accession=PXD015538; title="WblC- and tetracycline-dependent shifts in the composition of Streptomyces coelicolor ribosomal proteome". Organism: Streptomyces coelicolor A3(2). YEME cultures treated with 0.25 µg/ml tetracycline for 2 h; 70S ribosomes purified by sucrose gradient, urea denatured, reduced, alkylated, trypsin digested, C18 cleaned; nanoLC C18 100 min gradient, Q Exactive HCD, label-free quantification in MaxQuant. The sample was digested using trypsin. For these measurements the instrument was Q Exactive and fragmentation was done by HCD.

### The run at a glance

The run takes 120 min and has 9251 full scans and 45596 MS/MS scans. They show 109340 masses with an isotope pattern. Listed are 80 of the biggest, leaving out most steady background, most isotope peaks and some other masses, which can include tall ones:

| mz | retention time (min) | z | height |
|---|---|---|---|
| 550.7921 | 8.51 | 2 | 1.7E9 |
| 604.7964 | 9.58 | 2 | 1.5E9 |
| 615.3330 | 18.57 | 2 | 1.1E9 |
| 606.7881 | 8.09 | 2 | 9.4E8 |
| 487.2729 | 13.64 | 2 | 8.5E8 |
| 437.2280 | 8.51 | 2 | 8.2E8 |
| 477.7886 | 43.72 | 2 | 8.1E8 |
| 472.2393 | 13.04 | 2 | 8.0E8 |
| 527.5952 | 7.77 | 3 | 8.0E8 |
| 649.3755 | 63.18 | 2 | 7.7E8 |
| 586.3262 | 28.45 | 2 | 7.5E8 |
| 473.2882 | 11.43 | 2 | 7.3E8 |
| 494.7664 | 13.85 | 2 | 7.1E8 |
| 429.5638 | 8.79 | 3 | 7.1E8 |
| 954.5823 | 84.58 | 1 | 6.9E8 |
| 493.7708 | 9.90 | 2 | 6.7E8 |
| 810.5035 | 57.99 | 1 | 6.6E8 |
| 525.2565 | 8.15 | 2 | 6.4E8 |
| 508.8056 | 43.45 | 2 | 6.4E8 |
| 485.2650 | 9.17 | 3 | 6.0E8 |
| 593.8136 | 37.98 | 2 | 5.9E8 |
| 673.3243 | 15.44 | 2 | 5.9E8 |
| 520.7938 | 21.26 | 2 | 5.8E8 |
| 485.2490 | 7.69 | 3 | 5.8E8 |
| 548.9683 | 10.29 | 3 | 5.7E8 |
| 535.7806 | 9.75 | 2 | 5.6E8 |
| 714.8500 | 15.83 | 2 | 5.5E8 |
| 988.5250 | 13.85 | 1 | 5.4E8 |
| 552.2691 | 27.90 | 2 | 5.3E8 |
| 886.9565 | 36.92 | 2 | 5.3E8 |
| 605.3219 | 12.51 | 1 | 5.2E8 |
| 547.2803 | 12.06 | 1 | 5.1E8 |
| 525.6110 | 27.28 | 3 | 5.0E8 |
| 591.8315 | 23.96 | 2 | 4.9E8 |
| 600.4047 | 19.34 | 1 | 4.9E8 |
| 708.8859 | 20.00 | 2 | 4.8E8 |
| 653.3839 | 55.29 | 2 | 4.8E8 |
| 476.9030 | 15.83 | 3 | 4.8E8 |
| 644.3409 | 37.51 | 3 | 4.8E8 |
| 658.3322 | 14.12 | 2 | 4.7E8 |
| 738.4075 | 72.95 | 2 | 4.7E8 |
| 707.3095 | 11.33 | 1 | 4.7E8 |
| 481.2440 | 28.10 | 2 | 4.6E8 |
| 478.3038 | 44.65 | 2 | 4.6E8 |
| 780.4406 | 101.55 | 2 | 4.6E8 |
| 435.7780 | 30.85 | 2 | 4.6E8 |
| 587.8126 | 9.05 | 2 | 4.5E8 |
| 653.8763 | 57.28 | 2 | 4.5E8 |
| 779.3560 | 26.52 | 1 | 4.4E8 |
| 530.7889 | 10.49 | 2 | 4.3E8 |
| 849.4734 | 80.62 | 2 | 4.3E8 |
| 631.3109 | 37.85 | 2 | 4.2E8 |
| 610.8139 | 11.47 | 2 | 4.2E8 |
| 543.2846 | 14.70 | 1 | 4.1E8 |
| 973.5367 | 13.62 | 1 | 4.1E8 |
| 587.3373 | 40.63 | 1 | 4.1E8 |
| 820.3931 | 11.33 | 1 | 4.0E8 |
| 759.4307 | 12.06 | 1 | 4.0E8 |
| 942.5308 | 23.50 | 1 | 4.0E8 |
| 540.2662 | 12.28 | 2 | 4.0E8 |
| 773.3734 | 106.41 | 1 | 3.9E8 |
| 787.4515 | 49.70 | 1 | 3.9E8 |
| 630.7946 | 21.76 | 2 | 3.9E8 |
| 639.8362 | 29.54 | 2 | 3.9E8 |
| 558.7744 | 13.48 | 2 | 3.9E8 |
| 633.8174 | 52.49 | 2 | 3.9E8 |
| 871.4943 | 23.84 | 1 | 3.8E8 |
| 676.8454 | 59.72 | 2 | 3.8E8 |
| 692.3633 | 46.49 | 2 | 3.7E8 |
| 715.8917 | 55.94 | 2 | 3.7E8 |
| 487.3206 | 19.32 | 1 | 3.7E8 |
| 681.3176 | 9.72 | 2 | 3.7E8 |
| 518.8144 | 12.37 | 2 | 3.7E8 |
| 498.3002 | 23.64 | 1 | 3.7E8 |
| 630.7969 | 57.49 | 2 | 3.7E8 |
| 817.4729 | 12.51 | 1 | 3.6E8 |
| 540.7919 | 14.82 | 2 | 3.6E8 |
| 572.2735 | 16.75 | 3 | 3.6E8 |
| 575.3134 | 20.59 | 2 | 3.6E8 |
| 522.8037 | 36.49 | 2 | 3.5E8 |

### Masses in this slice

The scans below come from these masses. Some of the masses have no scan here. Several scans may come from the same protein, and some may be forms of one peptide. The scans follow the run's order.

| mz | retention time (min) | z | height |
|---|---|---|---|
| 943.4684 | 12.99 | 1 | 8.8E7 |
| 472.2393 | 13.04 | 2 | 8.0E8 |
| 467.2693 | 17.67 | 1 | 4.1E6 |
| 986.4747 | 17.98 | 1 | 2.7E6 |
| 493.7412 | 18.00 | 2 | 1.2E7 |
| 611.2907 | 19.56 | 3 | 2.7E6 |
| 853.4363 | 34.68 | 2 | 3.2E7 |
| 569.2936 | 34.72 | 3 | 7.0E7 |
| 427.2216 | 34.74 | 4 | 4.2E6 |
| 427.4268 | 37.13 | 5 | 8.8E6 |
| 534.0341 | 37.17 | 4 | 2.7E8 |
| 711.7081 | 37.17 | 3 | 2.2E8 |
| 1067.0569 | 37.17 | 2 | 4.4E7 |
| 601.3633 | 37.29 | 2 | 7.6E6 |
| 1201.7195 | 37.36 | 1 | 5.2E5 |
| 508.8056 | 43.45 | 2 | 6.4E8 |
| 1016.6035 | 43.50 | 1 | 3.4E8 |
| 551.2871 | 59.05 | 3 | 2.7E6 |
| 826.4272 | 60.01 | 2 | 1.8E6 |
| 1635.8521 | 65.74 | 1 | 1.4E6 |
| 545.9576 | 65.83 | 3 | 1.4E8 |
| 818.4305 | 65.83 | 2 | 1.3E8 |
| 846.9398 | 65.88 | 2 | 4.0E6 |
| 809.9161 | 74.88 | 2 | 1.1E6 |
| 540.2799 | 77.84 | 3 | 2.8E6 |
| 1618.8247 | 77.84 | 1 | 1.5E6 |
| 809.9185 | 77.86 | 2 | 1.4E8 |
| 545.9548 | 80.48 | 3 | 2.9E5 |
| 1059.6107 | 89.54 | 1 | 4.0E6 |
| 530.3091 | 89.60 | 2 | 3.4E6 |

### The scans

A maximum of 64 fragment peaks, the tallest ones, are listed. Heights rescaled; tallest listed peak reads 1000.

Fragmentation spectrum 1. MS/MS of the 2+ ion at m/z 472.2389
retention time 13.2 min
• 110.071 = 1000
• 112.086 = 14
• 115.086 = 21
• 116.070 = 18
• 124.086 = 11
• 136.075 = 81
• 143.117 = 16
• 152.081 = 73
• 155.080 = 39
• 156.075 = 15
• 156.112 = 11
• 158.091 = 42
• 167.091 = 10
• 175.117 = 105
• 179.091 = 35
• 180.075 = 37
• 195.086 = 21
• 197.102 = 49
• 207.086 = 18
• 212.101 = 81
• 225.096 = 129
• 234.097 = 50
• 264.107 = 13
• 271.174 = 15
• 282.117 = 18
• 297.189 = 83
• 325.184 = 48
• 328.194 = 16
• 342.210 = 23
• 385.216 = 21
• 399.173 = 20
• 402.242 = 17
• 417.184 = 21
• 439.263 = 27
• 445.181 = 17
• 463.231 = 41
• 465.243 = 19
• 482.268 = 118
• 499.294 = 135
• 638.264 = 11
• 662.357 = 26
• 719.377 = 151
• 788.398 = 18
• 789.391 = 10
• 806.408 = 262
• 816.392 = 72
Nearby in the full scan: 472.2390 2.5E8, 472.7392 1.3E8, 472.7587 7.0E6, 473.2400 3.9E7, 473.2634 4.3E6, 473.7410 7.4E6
Ion assignments: 110.071 -> immonium H | 806.408 -> y8 | 719.377 -> y7 | 499.294 -> y5 | 225.096 -> b2 | 482.268 -> y5-NH3 | 175.117 -> y1 | 136.075 -> immonium Y | 212.101 -> PGG internal | 197.102 -> a2 | 325.184 -> PGGL internal | 158.091 -> y1-NH3 | 463.231 -> precursor-H2O^2 | 155.080 -> PG internal | 662.357 -> y6 | 385.216 -> y4-NH3 | 417.184 -> a4 | 788.398 -> y8-H2O | 207.086 -> b2-H2O | 282.117 -> b3 | 402.242 -> y4 | 445.181 -> b4 | 328.194 -> y3-NH3 | 271.174 -> y2-NH3 | 112.086 -> immonium R-NH3 | 264.107 -> b3-H2O | 638.264 -> b7-H2O
Top candidate: HSGYPGGLR
Match confidence: secure, 99%
Could also be: n/a

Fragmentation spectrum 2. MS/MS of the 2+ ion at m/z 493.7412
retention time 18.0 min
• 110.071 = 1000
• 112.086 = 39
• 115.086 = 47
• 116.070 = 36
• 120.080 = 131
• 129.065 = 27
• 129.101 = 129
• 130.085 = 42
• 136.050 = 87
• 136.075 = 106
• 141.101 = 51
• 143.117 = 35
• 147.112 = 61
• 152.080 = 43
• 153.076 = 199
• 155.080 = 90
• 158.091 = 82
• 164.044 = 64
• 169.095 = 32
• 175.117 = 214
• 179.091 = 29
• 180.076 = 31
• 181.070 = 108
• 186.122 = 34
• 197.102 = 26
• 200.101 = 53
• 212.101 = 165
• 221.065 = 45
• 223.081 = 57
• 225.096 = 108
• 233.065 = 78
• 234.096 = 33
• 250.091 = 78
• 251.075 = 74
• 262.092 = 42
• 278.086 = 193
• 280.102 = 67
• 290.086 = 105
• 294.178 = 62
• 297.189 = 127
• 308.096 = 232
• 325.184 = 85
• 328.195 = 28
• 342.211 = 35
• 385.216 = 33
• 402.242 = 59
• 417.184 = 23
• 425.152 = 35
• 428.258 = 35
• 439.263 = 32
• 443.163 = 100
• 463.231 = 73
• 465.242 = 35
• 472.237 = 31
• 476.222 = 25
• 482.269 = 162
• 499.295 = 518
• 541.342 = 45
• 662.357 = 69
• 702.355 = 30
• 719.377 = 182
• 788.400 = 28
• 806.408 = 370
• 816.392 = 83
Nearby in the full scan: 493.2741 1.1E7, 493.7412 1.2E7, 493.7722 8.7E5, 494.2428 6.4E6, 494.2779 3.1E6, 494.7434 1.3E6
Against scan 1, the neutral mass is about 43.00 Da heavier. Shared peaks include scan 1's y1, y4, y5, y6, y7 and y8.
Ion assignments: 110.071 -> immonium H | 499.295 -> y5 | 806.408 -> y8 | 175.117 -> y1 | 153.076 -> a1 | 719.377 -> y7 | 212.101 -> PGG internal | 482.269 -> y5-NH3 | 181.070 -> b1 | 136.075 -> immonium Y | 155.080 -> PG internal | 325.184 -> PGGL internal | 158.091 -> y1-NH3 | 250.091 -> b2-H2O | 662.357 -> y6 | 402.242 -> y4 | 112.086 -> immonium R-NH3 | 385.216 -> y4-NH3 | 702.355 -> y7-NH3 | 328.195 -> y3-NH3 | 788.400 -> y8-H2O
Top candidate: [Carbamyl]-HSGYPGGLR
Match confidence: probable, 90%
Could also be: n/a

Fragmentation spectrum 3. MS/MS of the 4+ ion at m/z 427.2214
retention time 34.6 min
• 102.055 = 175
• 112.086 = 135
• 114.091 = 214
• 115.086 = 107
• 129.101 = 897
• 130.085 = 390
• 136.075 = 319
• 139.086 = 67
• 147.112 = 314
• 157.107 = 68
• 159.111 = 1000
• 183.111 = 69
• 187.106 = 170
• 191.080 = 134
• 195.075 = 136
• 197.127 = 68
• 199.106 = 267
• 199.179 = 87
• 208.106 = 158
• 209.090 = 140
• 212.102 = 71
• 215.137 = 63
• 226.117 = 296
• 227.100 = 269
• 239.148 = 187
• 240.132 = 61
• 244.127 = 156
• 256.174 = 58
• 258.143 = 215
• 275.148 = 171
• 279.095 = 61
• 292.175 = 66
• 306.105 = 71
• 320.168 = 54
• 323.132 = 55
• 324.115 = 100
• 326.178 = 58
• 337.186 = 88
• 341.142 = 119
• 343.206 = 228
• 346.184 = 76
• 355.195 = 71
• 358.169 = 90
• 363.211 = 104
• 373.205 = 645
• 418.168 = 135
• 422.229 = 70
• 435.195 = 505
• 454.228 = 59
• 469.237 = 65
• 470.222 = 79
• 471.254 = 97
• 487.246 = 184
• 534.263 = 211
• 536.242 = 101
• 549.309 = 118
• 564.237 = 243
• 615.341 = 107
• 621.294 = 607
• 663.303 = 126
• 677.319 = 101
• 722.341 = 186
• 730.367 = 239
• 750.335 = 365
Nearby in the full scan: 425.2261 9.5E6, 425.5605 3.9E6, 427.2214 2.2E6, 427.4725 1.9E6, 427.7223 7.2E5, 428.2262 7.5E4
Ion assignments: 159.111 -> a2 | 129.101 -> y1-H2O | 373.205 -> y3 | 621.294 -> b5 | 435.195 -> RYD internal | 130.085 -> y1-NH3 | 750.335 -> b6 | 136.075 -> immonium Y | 147.112 -> y1 | 227.100 -> PE internal | 199.106 -> PE-CO internal | 564.237 -> RYDE internal | 730.367 -> y6 | 343.206 -> b3 | 258.143 -> y2-H2O | 534.263 -> VRYD internal | 722.341 -> a6 | 487.246 -> y4 | 102.055 -> immonium E | 187.106 -> b2 | 244.127 -> y4^2 | 209.090 -> PE-H2O internal | 112.086 -> immonium R-NH3 | 341.142 -> NPE internal | 615.341 -> y5 | 471.254 -> LDKN internal | 358.169 -> DKN internal | 470.222 -> y4-NH3 | 355.195 -> y3-H2O | 212.102 -> NP internal | 422.229 -> y7^2 | 292.175 -> RY-CO internal | 469.237 -> y4-H2O | 279.095 -> YD internal | 326.178 -> b3-NH3 | 256.174 -> VR internal | 323.132 -> NPE-H2O internal | 320.168 -> RY internal
Top candidate: SVRYDELLDKNPEK
Match confidence: secure, 99%
Could also be: n/a

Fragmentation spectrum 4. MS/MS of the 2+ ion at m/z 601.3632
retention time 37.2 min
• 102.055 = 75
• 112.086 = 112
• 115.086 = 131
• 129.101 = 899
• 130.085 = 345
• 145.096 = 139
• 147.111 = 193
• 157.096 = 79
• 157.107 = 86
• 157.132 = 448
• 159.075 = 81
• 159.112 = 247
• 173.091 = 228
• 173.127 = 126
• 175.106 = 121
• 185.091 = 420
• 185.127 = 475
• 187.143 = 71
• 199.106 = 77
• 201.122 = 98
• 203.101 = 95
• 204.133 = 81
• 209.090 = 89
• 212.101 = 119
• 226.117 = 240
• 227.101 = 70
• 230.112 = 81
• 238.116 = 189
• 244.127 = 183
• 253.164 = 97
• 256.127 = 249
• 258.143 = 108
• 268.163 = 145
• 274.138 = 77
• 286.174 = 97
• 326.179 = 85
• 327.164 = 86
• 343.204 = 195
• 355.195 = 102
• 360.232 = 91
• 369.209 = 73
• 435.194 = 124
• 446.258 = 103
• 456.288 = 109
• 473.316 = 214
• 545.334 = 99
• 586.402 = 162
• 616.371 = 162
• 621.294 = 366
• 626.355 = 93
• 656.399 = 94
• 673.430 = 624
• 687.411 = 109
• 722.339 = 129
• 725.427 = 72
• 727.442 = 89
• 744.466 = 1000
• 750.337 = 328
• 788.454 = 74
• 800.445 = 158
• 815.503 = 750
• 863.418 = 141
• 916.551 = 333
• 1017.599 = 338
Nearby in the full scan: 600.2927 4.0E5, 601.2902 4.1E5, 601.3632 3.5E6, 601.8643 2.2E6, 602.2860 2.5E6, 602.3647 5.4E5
Ion assignments: 744.466 -> y7 | 129.101 -> y1-H2O | 815.503 -> y8 | 673.430 -> y6 | 185.127 -> b2 | 157.132 -> a2 | 185.091 -> TT-H2O internal | 130.085 -> y1-NH3 | 1017.599 -> y10 | 916.551 -> y9 | 256.127 -> ATT-H2O internal | 226.117 -> TAA-H2O internal | 173.091 -> AT internal | 473.316 -> y4 | 343.204 -> y3-NH3 | 147.111 -> y1 | 244.127 -> TAA internal | 586.402 -> y5 | 268.163 -> b3-H2O | 145.096 -> AT-CO internal | 173.127 -> SI-CO internal | 175.106 -> TT-CO internal | 212.101 -> AAS-H2O internal | 112.086 -> immonium R-NH3 | 456.288 -> y4-NH3 | 201.122 -> SI internal | 286.174 -> b3 | 203.101 -> TT internal | 656.399 -> y6-NH3 | 360.232 -> y3 | 727.442 -> y7-NH3 | 230.112 -> AAS internal | 204.133 -> y2 | 159.075 -> AS internal | 274.138 -> ATT internal | 369.209 -> b4-H2O
Top candidate: LATTAASILRGK
Match confidence: secure, 99%
Could also be: n/a

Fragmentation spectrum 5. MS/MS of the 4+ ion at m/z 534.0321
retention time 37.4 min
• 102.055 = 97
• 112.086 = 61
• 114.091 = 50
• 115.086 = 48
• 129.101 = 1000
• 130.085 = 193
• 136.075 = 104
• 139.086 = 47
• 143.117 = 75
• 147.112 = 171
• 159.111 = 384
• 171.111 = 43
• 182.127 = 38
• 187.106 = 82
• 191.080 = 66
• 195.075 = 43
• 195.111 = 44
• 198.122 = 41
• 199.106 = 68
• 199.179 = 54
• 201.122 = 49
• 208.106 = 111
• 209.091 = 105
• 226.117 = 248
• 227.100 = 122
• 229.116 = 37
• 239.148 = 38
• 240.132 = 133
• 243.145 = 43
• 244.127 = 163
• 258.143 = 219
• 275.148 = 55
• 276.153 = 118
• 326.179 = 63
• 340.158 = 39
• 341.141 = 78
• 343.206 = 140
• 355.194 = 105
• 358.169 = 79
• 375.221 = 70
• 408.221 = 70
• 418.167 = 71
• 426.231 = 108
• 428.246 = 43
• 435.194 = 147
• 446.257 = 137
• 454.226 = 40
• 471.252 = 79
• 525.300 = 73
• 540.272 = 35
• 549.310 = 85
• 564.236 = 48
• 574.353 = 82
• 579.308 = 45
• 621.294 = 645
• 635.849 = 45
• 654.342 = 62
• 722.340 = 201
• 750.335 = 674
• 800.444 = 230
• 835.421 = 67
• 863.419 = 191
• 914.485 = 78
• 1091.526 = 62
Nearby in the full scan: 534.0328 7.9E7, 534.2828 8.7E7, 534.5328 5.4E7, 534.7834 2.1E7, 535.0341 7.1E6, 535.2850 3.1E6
Compared with scan 3, this peptide measures about 427.24 Da heavier. Recurring here: scan 3's b2, b3, b5, b6 and y1. Moved by the same mass, divided by the ion's charge: scan 3's y3 to 800.444 (y7 here), y4 to 914.485 (y8 here), y7^2 to 635.849 (y11^2 here).
Ion assignments: 129.101 -> y1-H2O | 750.335 -> b6 | 621.294 -> b5 | 159.111 -> a2 | 800.444 -> y7 | 258.143 -> y2-H2O | 722.340 -> a6 | 130.085 -> y1-NH3 | 863.419 -> b7 | 147.112 -> y1 | 244.127 -> DK internal | 435.194 -> RYD internal | 343.206 -> b3 | 446.257 -> y4 | 227.100 -> PE internal | 276.153 -> y2 | 426.231 -> PEKA internal | 209.091 -> PE-H2O internal | 355.194 -> PEK internal | 136.075 -> immonium Y | 102.055 -> immonium E | 187.106 -> b2 | 574.353 -> y5 | 471.252 -> LDKN internal | 358.169 -> DKN internal | 914.485 -> y8 | 341.141 -> NPE internal | 143.117 -> AV-CO internal | 525.300 -> PEKAV internal | 375.221 -> y3 | 199.106 -> PE-CO internal | 835.421 -> b14-H2O^2 | 326.179 -> b3-NH3 | 654.342 -> PEKAVE internal | 1091.526 -> b9 | 112.086 -> immonium R-NH3 | 201.122 -> LD-CO internal | 564.236 -> RYDE internal | 635.849 -> y11^2 | 579.308 -> y10^2 | 428.246 -> y4-H2O | 243.145 -> KN internal | 171.111 -> AV internal | 229.116 -> LD internal
Top candidate: SVRYDELLDKNPEKAVEK
Match confidence: secure, 99%
Could also be: n/a

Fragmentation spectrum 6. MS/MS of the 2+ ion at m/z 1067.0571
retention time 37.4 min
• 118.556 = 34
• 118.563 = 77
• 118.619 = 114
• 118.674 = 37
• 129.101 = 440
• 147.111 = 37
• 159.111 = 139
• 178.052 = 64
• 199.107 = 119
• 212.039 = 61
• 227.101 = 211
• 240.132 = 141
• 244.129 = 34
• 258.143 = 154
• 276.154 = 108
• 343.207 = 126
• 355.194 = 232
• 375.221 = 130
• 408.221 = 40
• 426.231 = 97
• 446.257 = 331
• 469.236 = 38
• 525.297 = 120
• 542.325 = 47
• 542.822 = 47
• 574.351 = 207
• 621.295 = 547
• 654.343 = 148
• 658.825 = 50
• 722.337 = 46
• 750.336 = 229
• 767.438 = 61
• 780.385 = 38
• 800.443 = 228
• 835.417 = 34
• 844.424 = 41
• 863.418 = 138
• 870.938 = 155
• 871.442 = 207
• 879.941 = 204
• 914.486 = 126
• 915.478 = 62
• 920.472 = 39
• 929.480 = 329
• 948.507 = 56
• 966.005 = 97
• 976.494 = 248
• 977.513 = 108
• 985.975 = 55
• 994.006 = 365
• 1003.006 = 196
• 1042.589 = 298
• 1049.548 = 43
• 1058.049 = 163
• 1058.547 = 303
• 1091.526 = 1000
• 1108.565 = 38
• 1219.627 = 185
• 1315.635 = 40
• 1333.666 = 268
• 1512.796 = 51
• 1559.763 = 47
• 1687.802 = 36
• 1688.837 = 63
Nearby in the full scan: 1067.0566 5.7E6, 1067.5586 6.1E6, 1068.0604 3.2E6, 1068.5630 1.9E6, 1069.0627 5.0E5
Same neutral mass as scan 5, in a different charge state and at about the same time. The peaks in common include that scan's b9, y1, y2, y3, y4, y5, y7 and y8.
Ion assignments: 1091.526 -> b9 | 621.295 -> b5 | 129.101 -> y1-H2O | 994.006 -> b17^2 | 446.257 -> y4 | 929.480 -> b16^2 | 1058.547 -> precursor-NH3^2 | 1042.589 -> y9 | 1333.666 -> b11 | 976.494 -> b8 | 355.194 -> PEK internal | 750.336 -> b6 | 800.443 -> y7 | 227.101 -> PE internal | 871.442 -> b15-NH3^2 | 574.351 -> y5 | 879.941 -> b15^2 | 1219.627 -> b10 | 1058.049 -> precursor-H2O^2 | 870.938 -> b15-H2O^2 | 258.143 -> y2-H2O | 654.343 -> PEKAVE internal | 159.111 -> a2 | 863.418 -> b7 | 375.221 -> y3 | 343.207 -> b3 | 914.486 -> y8 | 525.297 -> PEKAV internal | 199.107 -> PE-CO internal | 276.154 -> y2 | 426.231 -> PEKA internal | 948.507 -> a8 | 658.825 -> b11-NH3^2 | 1559.763 -> b13 | 722.337 -> a6 | 844.424 -> b14^2 | 920.472 -> b16-H2O^2 | 469.236 -> KNPE internal | 780.385 -> b13^2 | 147.111 -> y1 | 244.129 -> DK internal | 835.417 -> b14-H2O^2
Top candidate: SVRYDELLDKNPEKAVEK
Match confidence: secure, 99%
Could also be: n/a

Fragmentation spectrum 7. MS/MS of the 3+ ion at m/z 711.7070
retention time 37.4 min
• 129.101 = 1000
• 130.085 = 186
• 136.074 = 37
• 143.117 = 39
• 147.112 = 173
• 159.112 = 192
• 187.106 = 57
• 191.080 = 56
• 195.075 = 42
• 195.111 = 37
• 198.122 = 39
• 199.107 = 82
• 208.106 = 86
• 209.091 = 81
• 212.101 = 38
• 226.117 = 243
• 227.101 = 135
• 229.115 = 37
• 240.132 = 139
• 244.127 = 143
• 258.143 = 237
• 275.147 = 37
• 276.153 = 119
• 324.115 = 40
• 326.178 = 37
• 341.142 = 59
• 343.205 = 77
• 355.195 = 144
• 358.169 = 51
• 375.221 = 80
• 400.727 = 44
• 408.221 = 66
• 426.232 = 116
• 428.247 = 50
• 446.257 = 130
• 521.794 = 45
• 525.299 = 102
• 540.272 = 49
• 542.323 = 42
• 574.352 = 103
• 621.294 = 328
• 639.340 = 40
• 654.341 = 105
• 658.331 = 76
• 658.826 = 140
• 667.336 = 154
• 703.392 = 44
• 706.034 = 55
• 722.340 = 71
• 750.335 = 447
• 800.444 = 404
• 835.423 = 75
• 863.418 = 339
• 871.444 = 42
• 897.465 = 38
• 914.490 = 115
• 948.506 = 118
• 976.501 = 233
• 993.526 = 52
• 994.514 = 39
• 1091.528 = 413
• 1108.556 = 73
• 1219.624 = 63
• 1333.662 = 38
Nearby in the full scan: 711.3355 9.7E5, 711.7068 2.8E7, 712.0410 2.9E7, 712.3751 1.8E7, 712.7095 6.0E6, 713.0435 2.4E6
Same neutral mass as scan 5, in a different charge state and at about the same time. Recurring here: scan 5's b9, y1, y2, y3, y4, y5, y7 and y8.
Ion assignments: 129.101 -> y1-H2O | 750.335 -> b6 | 1091.528 -> b9 | 800.444 -> y7 | 863.418 -> b7 | 621.294 -> b5 | 258.143 -> y2-H2O | 976.501 -> b8 | 159.112 -> a2 | 130.085 -> y1-NH3 | 147.112 -> y1 | 667.336 -> b11^2 | 355.195 -> PEK internal | 244.127 -> DK internal | 658.826 -> b11-NH3^2 | 227.101 -> PE internal | 446.257 -> y4 | 276.153 -> y2 | 948.506 -> a8 | 426.232 -> PEKA internal | 914.490 -> y8 | 654.341 -> PEKAVE internal | 574.352 -> y5 | 525.299 -> PEKAV internal | 199.107 -> PE-CO internal | 209.091 -> PE-H2O internal | 375.221 -> y3 | 343.205 -> b3 | 658.331 -> b11-H2O^2 | 835.423 -> b14-H2O^2 | 722.340 -> a6 | 1219.624 -> b10 | 341.142 -> NPE internal | 187.106 -> b2 | 706.034 -> precursor-NH3^3 | 358.169 -> DKN internal | 428.247 -> y4-H2O | 521.794 -> y9^2 | 703.392 -> y6 | 400.727 -> y7^2 | 897.465 -> y8-NH3 | 212.101 -> NP internal | 1333.662 -> b11 | 326.178 -> b3-NH3 | 229.115 -> LD internal | 136.074 -> immonium Y
Top candidate: SVRYDELLDKNPEKAVEK
Match confidence: secure, 99%
Could also be: n/a

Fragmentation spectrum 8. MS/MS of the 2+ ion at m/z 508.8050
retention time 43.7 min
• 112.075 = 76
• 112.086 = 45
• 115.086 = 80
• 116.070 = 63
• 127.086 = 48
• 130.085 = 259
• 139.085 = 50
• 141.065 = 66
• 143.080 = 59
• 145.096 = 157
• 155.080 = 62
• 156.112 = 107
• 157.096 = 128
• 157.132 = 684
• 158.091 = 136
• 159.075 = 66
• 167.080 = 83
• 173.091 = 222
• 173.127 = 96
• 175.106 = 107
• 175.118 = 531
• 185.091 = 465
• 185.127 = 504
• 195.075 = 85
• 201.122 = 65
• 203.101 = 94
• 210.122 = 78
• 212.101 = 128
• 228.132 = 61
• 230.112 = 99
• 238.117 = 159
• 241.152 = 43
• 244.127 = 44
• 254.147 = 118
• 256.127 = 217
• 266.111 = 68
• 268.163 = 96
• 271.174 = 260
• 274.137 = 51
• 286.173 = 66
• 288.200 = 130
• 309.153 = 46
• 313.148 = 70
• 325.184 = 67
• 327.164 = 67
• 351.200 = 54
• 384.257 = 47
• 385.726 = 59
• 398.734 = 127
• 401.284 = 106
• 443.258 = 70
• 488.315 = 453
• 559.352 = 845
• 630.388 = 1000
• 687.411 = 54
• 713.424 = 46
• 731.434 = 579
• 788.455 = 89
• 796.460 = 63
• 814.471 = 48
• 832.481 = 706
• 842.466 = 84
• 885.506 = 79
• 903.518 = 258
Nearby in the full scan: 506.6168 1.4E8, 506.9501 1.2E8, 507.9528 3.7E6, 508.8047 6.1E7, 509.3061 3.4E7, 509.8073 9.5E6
Relative to scan 4, the neutral mass is about 185.12 Da lighter. The peaks in common include scan 4's b2 and b3. Moved by the same mass: scan 4's y3 to 175.118 (y1 here), y4 to 288.200 (y2 here), y5 to 401.284 (y3 here), y6 to 488.315 (y4 here), y7 to 559.352 (y5 here).
Ion assignments: 630.388 -> y6 | 559.352 -> y5 | 832.481 -> y8 | 157.132 -> a2 | 731.434 -> y7 | 175.118 -> y1 | 185.127 -> b2 | 185.091 -> TT-H2O internal | 488.315 -> y4 | 271.174 -> y2-NH3 | 903.518 -> y9 | 173.091 -> AT internal | 256.127 -> ATT-H2O internal | 145.096 -> AT-CO internal | 158.091 -> y1-NH3 | 288.200 -> y2 | 212.101 -> AAS-H2O internal | 175.106 -> TT-CO internal | 401.284 -> y3 | 230.112 -> AAS internal | 268.163 -> b3-H2O | 173.127 -> SI-CO internal | 203.101 -> TT internal | 115.086 -> AA-CO internal | 885.506 -> y9-H2O | 443.258 -> y9-H2O^2 | 159.075 -> AS internal | 286.173 -> b3 | 141.065 -> AS-H2O internal | 201.122 -> SI internal | 155.080 -> AT-H2O internal | 143.080 -> AA internal | 274.137 -> ATT internal | 814.471 -> y8-H2O | 384.257 -> y3-NH3 | 713.424 -> y7-H2O | 112.086 -> immonium R-NH3 | 244.127 -> TAA internal
Top candidate: LATTAASILR
Match confidence: secure, 99%
Could also be: n/a

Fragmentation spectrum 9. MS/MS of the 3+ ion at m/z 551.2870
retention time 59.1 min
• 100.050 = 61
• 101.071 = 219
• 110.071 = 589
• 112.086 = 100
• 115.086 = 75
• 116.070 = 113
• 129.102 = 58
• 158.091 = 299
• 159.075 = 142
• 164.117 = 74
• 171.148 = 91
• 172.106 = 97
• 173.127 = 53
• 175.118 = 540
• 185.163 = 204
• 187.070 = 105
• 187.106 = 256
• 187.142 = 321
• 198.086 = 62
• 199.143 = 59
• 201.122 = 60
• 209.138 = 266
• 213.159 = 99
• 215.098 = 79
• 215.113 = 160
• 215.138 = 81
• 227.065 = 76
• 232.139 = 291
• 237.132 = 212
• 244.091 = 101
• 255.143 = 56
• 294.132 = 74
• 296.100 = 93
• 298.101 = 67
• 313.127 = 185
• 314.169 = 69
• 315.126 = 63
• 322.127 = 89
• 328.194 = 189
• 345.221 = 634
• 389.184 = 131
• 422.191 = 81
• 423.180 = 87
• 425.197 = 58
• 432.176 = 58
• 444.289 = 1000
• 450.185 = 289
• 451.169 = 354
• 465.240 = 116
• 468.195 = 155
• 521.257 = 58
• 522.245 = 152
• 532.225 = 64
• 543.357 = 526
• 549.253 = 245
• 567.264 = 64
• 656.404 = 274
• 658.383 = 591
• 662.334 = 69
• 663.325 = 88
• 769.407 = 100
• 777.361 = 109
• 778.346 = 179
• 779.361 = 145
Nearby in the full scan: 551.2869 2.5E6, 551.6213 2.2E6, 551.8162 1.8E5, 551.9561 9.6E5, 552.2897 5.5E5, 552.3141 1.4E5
Ion assignments: 444.289 -> y4 | 345.221 -> y3 | 658.383 -> y6 | 110.071 -> immonium H | 175.118 -> y1 | 543.357 -> y5 | 451.169 -> b3-NH3 | 158.091 -> y1-NH3 | 232.139 -> y2 | 450.185 -> b3-H2O | 209.138 -> HV-CO internal | 549.253 -> b4-H2O | 101.071 -> a1 | 237.132 -> HV internal | 185.163 -> VI-CO internal | 328.194 -> y3-NH3 | 313.127 -> b2-H2O | 778.346 -> b6-NH3 | 215.113 -> y2-NH3 | 468.195 -> b3 | 159.075 -> DA-CO internal | 389.184 -> b6-H2O^2 | 465.240 -> HVID internal | 777.361 -> b6-H2O | 187.070 -> DA internal | 244.091 -> QD internal | 769.407 -> y7-NH3 | 112.086 -> immonium R-NH3 | 213.159 -> VI internal | 171.148 -> VV-CO internal | 663.325 -> b5-NH3 | 662.334 -> b5-H2O | 314.169 -> DVV internal | 567.264 -> b4 | 315.126 -> DAQ internal | 199.143 -> VV internal | 425.197 -> b7-NH3^2
Top candidate: QW[Oxidation]HVIDAQDVVLGR
Match confidence: favoured, 75%
Could also be: n/a

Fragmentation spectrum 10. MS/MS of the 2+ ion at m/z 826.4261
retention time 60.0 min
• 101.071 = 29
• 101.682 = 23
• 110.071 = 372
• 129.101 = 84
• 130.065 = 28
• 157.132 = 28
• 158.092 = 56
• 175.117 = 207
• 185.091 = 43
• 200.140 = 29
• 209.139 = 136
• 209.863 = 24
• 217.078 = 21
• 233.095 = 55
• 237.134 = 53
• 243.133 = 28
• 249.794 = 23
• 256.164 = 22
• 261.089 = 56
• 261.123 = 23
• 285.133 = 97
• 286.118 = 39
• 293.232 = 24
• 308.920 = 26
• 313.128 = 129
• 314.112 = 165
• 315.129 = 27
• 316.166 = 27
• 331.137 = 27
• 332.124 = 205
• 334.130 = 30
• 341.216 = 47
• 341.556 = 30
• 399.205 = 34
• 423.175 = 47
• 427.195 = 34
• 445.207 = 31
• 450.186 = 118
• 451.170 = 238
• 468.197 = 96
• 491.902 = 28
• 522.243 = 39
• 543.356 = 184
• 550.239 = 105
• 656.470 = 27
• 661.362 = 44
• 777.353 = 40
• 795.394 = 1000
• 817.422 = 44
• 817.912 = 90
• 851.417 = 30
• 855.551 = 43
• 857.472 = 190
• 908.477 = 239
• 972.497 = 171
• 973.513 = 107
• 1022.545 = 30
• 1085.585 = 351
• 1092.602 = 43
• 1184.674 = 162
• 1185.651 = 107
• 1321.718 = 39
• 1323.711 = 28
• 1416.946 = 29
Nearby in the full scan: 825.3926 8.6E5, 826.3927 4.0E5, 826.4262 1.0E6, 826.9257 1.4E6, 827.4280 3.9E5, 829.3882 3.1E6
Ion assignments: 795.394 -> b6 | 110.071 -> immonium H | 1085.585 -> y10 | 451.170 -> b3-NH3 | 175.117 -> y1 | 857.472 -> y8 | 543.356 -> y5 | 972.497 -> y9 | 314.112 -> b2-NH3 | 1184.674 -> y11 | 209.139 -> HV-CO internal | 313.128 -> b2-H2O | 450.186 -> b3-H2O | 550.239 -> b4-NH3 | 468.197 -> b3 | 817.912 -> precursor-NH3^2 | 158.092 -> y1-NH3 | 237.134 -> HV internal | 817.422 -> precursor-H2O^2 | 661.362 -> y12^2 | 777.353 -> b6-H2O | 1321.718 -> y12 | 101.071 -> a1 | 315.129 -> DAQ internal | 331.137 -> b2
Top candidate: QW[Oxidation]HVIDAQDVVLGR
Match confidence: favoured, 75%
Could also be: n/a

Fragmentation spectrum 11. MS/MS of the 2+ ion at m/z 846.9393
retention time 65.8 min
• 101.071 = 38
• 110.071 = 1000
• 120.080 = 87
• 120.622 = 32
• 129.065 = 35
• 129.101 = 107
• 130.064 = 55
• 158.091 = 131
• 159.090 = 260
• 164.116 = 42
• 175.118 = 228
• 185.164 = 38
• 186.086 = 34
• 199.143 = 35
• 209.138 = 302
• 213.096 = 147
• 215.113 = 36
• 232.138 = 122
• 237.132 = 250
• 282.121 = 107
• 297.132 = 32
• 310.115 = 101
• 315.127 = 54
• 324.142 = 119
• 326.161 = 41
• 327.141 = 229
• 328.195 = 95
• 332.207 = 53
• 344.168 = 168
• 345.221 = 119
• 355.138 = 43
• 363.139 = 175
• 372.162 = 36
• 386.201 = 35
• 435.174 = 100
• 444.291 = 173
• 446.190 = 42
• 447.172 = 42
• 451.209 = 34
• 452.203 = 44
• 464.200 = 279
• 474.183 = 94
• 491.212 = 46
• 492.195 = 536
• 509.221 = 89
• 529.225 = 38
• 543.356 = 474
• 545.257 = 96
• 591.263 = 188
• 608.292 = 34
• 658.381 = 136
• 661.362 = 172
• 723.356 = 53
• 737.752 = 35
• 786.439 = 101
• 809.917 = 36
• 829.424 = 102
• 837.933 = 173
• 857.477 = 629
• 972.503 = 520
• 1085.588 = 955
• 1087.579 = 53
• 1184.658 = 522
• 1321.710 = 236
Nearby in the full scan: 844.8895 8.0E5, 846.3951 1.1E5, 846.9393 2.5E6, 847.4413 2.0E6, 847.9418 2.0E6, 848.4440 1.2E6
Ion assignments: nothing assigned
Top candidate: no reliable match

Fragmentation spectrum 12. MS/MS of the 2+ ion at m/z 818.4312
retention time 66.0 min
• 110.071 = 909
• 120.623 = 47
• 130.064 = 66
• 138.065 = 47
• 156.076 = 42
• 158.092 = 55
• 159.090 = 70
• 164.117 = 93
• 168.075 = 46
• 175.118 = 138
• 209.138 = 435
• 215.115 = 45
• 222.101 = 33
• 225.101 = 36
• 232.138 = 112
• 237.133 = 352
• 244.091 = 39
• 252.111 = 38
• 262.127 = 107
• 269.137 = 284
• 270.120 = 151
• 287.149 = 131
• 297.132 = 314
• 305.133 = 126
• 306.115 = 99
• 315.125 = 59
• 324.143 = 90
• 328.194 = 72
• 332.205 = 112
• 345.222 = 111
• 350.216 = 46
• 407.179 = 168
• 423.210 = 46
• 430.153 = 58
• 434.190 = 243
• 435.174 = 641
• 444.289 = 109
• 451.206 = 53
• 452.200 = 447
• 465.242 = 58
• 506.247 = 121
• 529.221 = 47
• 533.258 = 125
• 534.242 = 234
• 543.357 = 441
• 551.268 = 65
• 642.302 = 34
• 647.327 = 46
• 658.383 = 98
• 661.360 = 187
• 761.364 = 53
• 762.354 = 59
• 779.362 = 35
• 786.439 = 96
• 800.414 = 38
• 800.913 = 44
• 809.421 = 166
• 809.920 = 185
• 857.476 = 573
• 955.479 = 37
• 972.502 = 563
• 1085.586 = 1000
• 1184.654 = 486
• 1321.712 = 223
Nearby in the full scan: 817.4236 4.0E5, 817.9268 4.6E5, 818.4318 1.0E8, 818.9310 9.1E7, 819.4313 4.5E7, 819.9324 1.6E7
Ion assignments: 1085.586 -> y10 | 110.071 -> immonium H | 435.174 -> b3-NH3 | 857.476 -> y8 | 972.502 -> y9 | 1184.654 -> y11 | 452.200 -> b3 | 543.357 -> y5 | 209.138 -> HV-CO internal | 237.133 -> HV internal | 297.132 -> b2-H2O | 434.190 -> b3-H2O | 534.242 -> b4-NH3 | 1321.712 -> y12 | 661.360 -> y12^2 | 809.920 -> precursor-NH3^2 | 809.421 -> precursor-H2O^2 | 175.118 -> y1 | 287.149 -> a2 | 533.258 -> b4-H2O | 232.138 -> y2 | 345.222 -> y3 | 444.289 -> y4 | 658.383 -> y6 | 786.439 -> y7 | 324.143 -> WH internal | 328.194 -> y3-NH3 | 159.090 -> immonium W | 551.268 -> b4 | 762.354 -> b6-NH3 | 315.125 -> DAQ internal | 465.242 -> HVID internal | 430.153 -> DAQD internal | 158.092 -> y1-NH3 | 761.364 -> b6-H2O | 423.210 -> WHV internal | 647.327 -> b5-NH3 | 350.216 -> HVI internal | 215.115 -> y2-NH3 | 244.091 -> QD internal | 955.479 -> y9-NH3
Top candidate: QWHVIDAQDVVLGR
Match confidence: secure, 99%
Could also be: n/a

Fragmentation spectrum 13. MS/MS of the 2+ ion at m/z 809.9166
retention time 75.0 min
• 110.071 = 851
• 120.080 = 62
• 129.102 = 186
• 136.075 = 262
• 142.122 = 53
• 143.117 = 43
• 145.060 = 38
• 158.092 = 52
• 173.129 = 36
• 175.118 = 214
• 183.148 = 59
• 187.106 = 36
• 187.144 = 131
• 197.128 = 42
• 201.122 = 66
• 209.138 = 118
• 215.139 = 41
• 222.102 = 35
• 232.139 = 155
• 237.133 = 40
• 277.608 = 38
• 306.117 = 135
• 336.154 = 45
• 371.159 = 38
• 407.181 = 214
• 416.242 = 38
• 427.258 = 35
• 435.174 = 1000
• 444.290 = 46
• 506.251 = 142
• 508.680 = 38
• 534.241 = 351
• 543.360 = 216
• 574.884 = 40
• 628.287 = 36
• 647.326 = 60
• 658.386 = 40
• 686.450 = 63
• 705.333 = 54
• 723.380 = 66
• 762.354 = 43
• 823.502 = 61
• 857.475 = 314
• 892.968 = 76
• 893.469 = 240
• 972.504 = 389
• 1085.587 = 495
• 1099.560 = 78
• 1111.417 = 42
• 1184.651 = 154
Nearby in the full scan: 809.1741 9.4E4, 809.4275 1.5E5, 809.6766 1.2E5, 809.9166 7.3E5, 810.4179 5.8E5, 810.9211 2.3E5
Compared with scan 12, this peptide measures about 17.03 Da lighter. Recurring here: scan 12's y2, y4, y5, y6, y8, y9, y10 and y11. Moved by the same mass: that scan's b3 to 435.174, b4 to 534.241.
Ion assignments: 435.174 -> b3 | 110.071 -> immonium H | 1085.587 -> y10 | 972.504 -> y9 | 534.241 -> b4 | 857.475 -> y8 | 543.360 -> y5 | 175.118 -> y1 | 407.181 -> a3 | 232.139 -> y2 | 1184.651 -> y11 | 506.251 -> a4 | 209.138 -> HV-CO internal | 647.326 -> b5 | 158.092 -> y1-NH3 | 444.290 -> y4 | 762.354 -> b6 | 237.133 -> HV internal | 658.386 -> y6
Top candidate: [Gln->pyro-Glu]-QWHVIDAQDVVLGR
Match confidence: secure, 99%
Could also be: n/a

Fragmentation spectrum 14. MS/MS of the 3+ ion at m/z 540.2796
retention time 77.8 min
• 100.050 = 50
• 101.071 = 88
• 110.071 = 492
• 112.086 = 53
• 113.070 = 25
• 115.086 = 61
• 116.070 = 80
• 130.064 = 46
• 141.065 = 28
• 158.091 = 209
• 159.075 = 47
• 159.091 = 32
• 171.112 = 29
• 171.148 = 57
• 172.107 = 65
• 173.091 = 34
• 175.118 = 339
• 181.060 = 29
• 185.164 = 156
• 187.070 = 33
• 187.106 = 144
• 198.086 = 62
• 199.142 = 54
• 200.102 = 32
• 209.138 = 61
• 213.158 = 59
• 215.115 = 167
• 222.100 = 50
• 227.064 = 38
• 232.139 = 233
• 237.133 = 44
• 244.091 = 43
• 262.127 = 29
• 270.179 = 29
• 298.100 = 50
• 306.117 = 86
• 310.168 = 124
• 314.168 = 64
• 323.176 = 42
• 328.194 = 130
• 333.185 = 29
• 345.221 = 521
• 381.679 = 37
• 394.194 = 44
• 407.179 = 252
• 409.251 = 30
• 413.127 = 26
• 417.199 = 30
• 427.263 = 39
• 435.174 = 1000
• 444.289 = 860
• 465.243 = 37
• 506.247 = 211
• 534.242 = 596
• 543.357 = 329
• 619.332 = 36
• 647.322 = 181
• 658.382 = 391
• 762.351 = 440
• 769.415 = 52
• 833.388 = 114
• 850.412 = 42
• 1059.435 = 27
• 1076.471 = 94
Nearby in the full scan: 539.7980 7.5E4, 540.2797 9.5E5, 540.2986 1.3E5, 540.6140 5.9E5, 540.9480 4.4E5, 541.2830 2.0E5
Same neutral mass as scan 13, in a different charge state, but 3 min later. The peaks in common include scan 13's b4, b5, b6, y1, y2, y4, y5 and y6.
Ion assignments: 435.174 -> b3 | 444.289 -> y4 | 534.242 -> b4 | 345.221 -> y3 | 110.071 -> immonium H | 762.351 -> b6 | 658.382 -> y6 | 175.118 -> y1 | 543.357 -> y5 | 407.179 -> a3 | 232.139 -> y2 | 506.247 -> a4 | 158.091 -> y1-NH3 | 647.322 -> b5 | 215.115 -> y2-NH3 | 185.164 -> VI-CO internal | 328.194 -> y3-NH3 | 833.388 -> b7 | 1076.471 -> b9 | 101.071 -> immonium Q | 172.107 -> AQ-CO internal | 314.168 -> DVV internal | 209.138 -> HV-CO internal | 213.158 -> VI internal | 171.148 -> VV-CO internal | 199.142 -> VV internal | 112.086 -> immonium R-NH3 | 769.415 -> y7-NH3 | 159.075 -> DA-CO internal | 237.133 -> HV internal | 244.091 -> QD internal | 427.263 -> y4-NH3 | 381.679 -> b6^2 | 465.243 -> HVID internal | 619.332 -> a5 | 187.070 -> DA internal | 159.091 -> immonium W | 200.102 -> AQ internal | 417.199 -> b7^2 | 171.112 -> LG internal | 270.179 -> VLG internal | 1059.435 -> b9-NH3
Top candidate: [Gln->pyro-Glu]-QWHVIDAQDVVLGR
Match confidence: secure, 99%
Could also be: n/a

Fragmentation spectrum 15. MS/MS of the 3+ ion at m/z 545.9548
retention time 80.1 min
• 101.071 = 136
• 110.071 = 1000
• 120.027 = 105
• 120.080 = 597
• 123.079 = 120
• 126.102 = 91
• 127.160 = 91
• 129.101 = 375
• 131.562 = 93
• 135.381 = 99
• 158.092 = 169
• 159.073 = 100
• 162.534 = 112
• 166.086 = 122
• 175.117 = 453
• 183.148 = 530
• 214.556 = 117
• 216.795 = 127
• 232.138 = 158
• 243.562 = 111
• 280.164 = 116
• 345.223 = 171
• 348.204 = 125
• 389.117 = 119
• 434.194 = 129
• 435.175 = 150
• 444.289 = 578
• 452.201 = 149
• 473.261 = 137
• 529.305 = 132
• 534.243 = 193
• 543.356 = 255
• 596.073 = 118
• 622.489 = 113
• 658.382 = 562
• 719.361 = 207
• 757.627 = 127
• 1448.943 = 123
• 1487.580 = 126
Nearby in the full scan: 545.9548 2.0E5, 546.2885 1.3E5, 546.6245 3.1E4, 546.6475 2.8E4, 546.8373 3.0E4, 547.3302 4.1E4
The same neutral mass as scan 12, in a different charge state, but 14 min later. Shared peaks include scan 12's b3, y1, y2, y3, y4, y5 and y6.
Ion assignments: 110.071 -> immonium H | 444.289 -> y4 | 658.382 -> y6 | 175.117 -> y1 | 543.356 -> y5 | 534.243 -> b4-NH3 | 345.223 -> y3 | 158.092 -> y1-NH3 | 232.138 -> y2 | 435.175 -> b3-NH3 | 452.201 -> b3 | 101.071 -> a1 | 434.194 -> b3-H2O
Top candidate: QWHVIDAQDVVLGR
Match confidence: secure, 99%
Could also be: n/a

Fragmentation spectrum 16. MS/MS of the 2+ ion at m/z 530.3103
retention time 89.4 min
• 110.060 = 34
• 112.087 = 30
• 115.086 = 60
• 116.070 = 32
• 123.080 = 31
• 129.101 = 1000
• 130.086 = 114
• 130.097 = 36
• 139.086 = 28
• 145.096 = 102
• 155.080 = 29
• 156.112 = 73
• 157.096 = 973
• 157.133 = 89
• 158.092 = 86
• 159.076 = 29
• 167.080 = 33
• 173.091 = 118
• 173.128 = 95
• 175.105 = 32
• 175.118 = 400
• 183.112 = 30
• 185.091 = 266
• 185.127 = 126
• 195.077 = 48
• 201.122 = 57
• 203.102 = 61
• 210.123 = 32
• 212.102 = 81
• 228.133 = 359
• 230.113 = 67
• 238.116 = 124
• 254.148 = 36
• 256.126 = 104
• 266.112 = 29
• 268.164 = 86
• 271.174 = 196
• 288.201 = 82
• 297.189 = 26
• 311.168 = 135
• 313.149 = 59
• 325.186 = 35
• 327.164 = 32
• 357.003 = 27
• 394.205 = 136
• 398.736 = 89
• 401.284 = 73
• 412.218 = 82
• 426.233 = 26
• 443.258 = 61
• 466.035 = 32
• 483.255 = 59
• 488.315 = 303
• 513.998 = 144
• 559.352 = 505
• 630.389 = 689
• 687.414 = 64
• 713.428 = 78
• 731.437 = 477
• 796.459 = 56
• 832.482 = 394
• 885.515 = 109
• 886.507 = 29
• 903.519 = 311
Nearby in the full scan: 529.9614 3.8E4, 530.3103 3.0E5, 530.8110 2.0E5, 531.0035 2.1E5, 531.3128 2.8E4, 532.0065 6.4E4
Compared with scan 8, this peptide measures about 43.01 Da heavier. The peaks in common include scan 8's y2, y3, y4, y5, y6, y7, y8 and y9. Shifted by that mass: that scan's b2 to 228.133.
Ion assignments: 129.101 -> a1 | 157.096 -> b1 | 630.389 -> y6 | 559.352 -> y5 | 731.437 -> y7 | 175.118 -> y1 | 832.482 -> y8 | 228.133 -> b2 | 903.519 -> y9 | 488.315 -> y4 | 185.091 -> TT-H2O internal | 271.174 -> y2-NH3 | 311.168 -> b3-H2O | 173.091 -> AT internal | 145.096 -> AT-CO internal | 173.128 -> SI-CO internal | 158.092 -> y1-NH3 | 288.201 -> y2 | 412.218 -> b4-H2O | 212.102 -> AAS-H2O internal | 713.428 -> y7-H2O | 401.284 -> y3 | 230.113 -> AAS internal | 203.102 -> TT internal | 443.258 -> y9-H2O^2 | 483.255 -> b5-H2O | 201.122 -> SI internal | 210.123 -> b2-H2O | 175.105 -> TT-CO internal | 183.112 -> SI-H2O internal | 112.087 -> immonium R-NH3 | 155.080 -> AT-H2O internal | 159.076 -> AS internal
Top candidate: [Carbamyl]-LATTAASILR
Match confidence: probable, 85%
Could also be: n/a

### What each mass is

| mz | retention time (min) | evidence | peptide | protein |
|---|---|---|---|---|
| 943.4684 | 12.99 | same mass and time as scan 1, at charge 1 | HSGYPGGLR | rplM |
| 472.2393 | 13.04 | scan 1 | HSGYPGGLR | rplM |
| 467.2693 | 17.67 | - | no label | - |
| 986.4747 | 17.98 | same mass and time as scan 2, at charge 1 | [Carbamyl]-HSGYPGGLR | rplM |
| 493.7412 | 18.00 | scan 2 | [Carbamyl]-HSGYPGGLR | rplM |
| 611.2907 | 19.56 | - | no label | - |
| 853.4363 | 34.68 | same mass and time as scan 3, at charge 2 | SVRYDELLDKNPEK | rplM |
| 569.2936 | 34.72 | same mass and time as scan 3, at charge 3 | SVRYDELLDKNPEK | rplM |
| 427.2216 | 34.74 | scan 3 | SVRYDELLDKNPEK | rplM |
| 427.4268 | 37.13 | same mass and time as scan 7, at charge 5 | SVRYDELLDKNPEKAVEK | rplM |
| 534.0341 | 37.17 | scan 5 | SVRYDELLDKNPEKAVEK | rplM |
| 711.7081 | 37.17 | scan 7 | SVRYDELLDKNPEKAVEK | rplM |
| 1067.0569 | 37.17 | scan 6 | SVRYDELLDKNPEKAVEK | rplM |
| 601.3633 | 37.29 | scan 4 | LATTAASILRGK | rplM |
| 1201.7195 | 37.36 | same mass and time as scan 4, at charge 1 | LATTAASILRGK | rplM |
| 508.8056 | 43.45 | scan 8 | LATTAASILR | rplM |
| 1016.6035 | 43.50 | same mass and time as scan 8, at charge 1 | LATTAASILR | rplM |
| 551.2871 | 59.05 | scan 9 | QW[Oxidation]HVIDAQDVVLGR (uncertain) | rplM, if the peptide is right |
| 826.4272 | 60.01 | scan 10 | QW[Oxidation]HVIDAQDVVLGR (uncertain) | rplM, if the peptide is right |
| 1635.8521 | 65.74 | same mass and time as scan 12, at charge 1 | QWHVIDAQDVVLGR | rplM |
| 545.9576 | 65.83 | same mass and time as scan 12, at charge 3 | QWHVIDAQDVVLGR | rplM |
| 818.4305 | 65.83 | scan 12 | QWHVIDAQDVVLGR | rplM |
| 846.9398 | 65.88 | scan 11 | no label | - |
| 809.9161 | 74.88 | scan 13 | [Gln->pyro-Glu]-QWHVIDAQDVVLGR | rplM |
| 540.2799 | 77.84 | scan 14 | [Gln->pyro-Glu]-QWHVIDAQDVVLGR | rplM |
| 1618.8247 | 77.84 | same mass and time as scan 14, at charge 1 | [Gln->pyro-Glu]-QWHVIDAQDVVLGR | rplM |
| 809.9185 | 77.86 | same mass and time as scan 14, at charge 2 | [Gln->pyro-Glu]-QWHVIDAQDVVLGR | rplM |
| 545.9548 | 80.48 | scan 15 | QWHVIDAQDVVLGR | rplM |
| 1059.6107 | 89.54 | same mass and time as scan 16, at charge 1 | [Carbamyl]-LATTAASILR | rplM |
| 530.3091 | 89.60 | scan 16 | [Carbamyl]-LATTAASILR | rplM |

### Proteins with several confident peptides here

- Scans 1, 2, 3, 4, 5, 6, 7, 8, 12, 13, 14, 15 and 16: 6 peptides of Large ribosomal subunit protein uL13 (rplM, Q53874). These scans cover residues 14-39 and 77-103 of its 147 residues. Scans 9 and 10 may belong here too.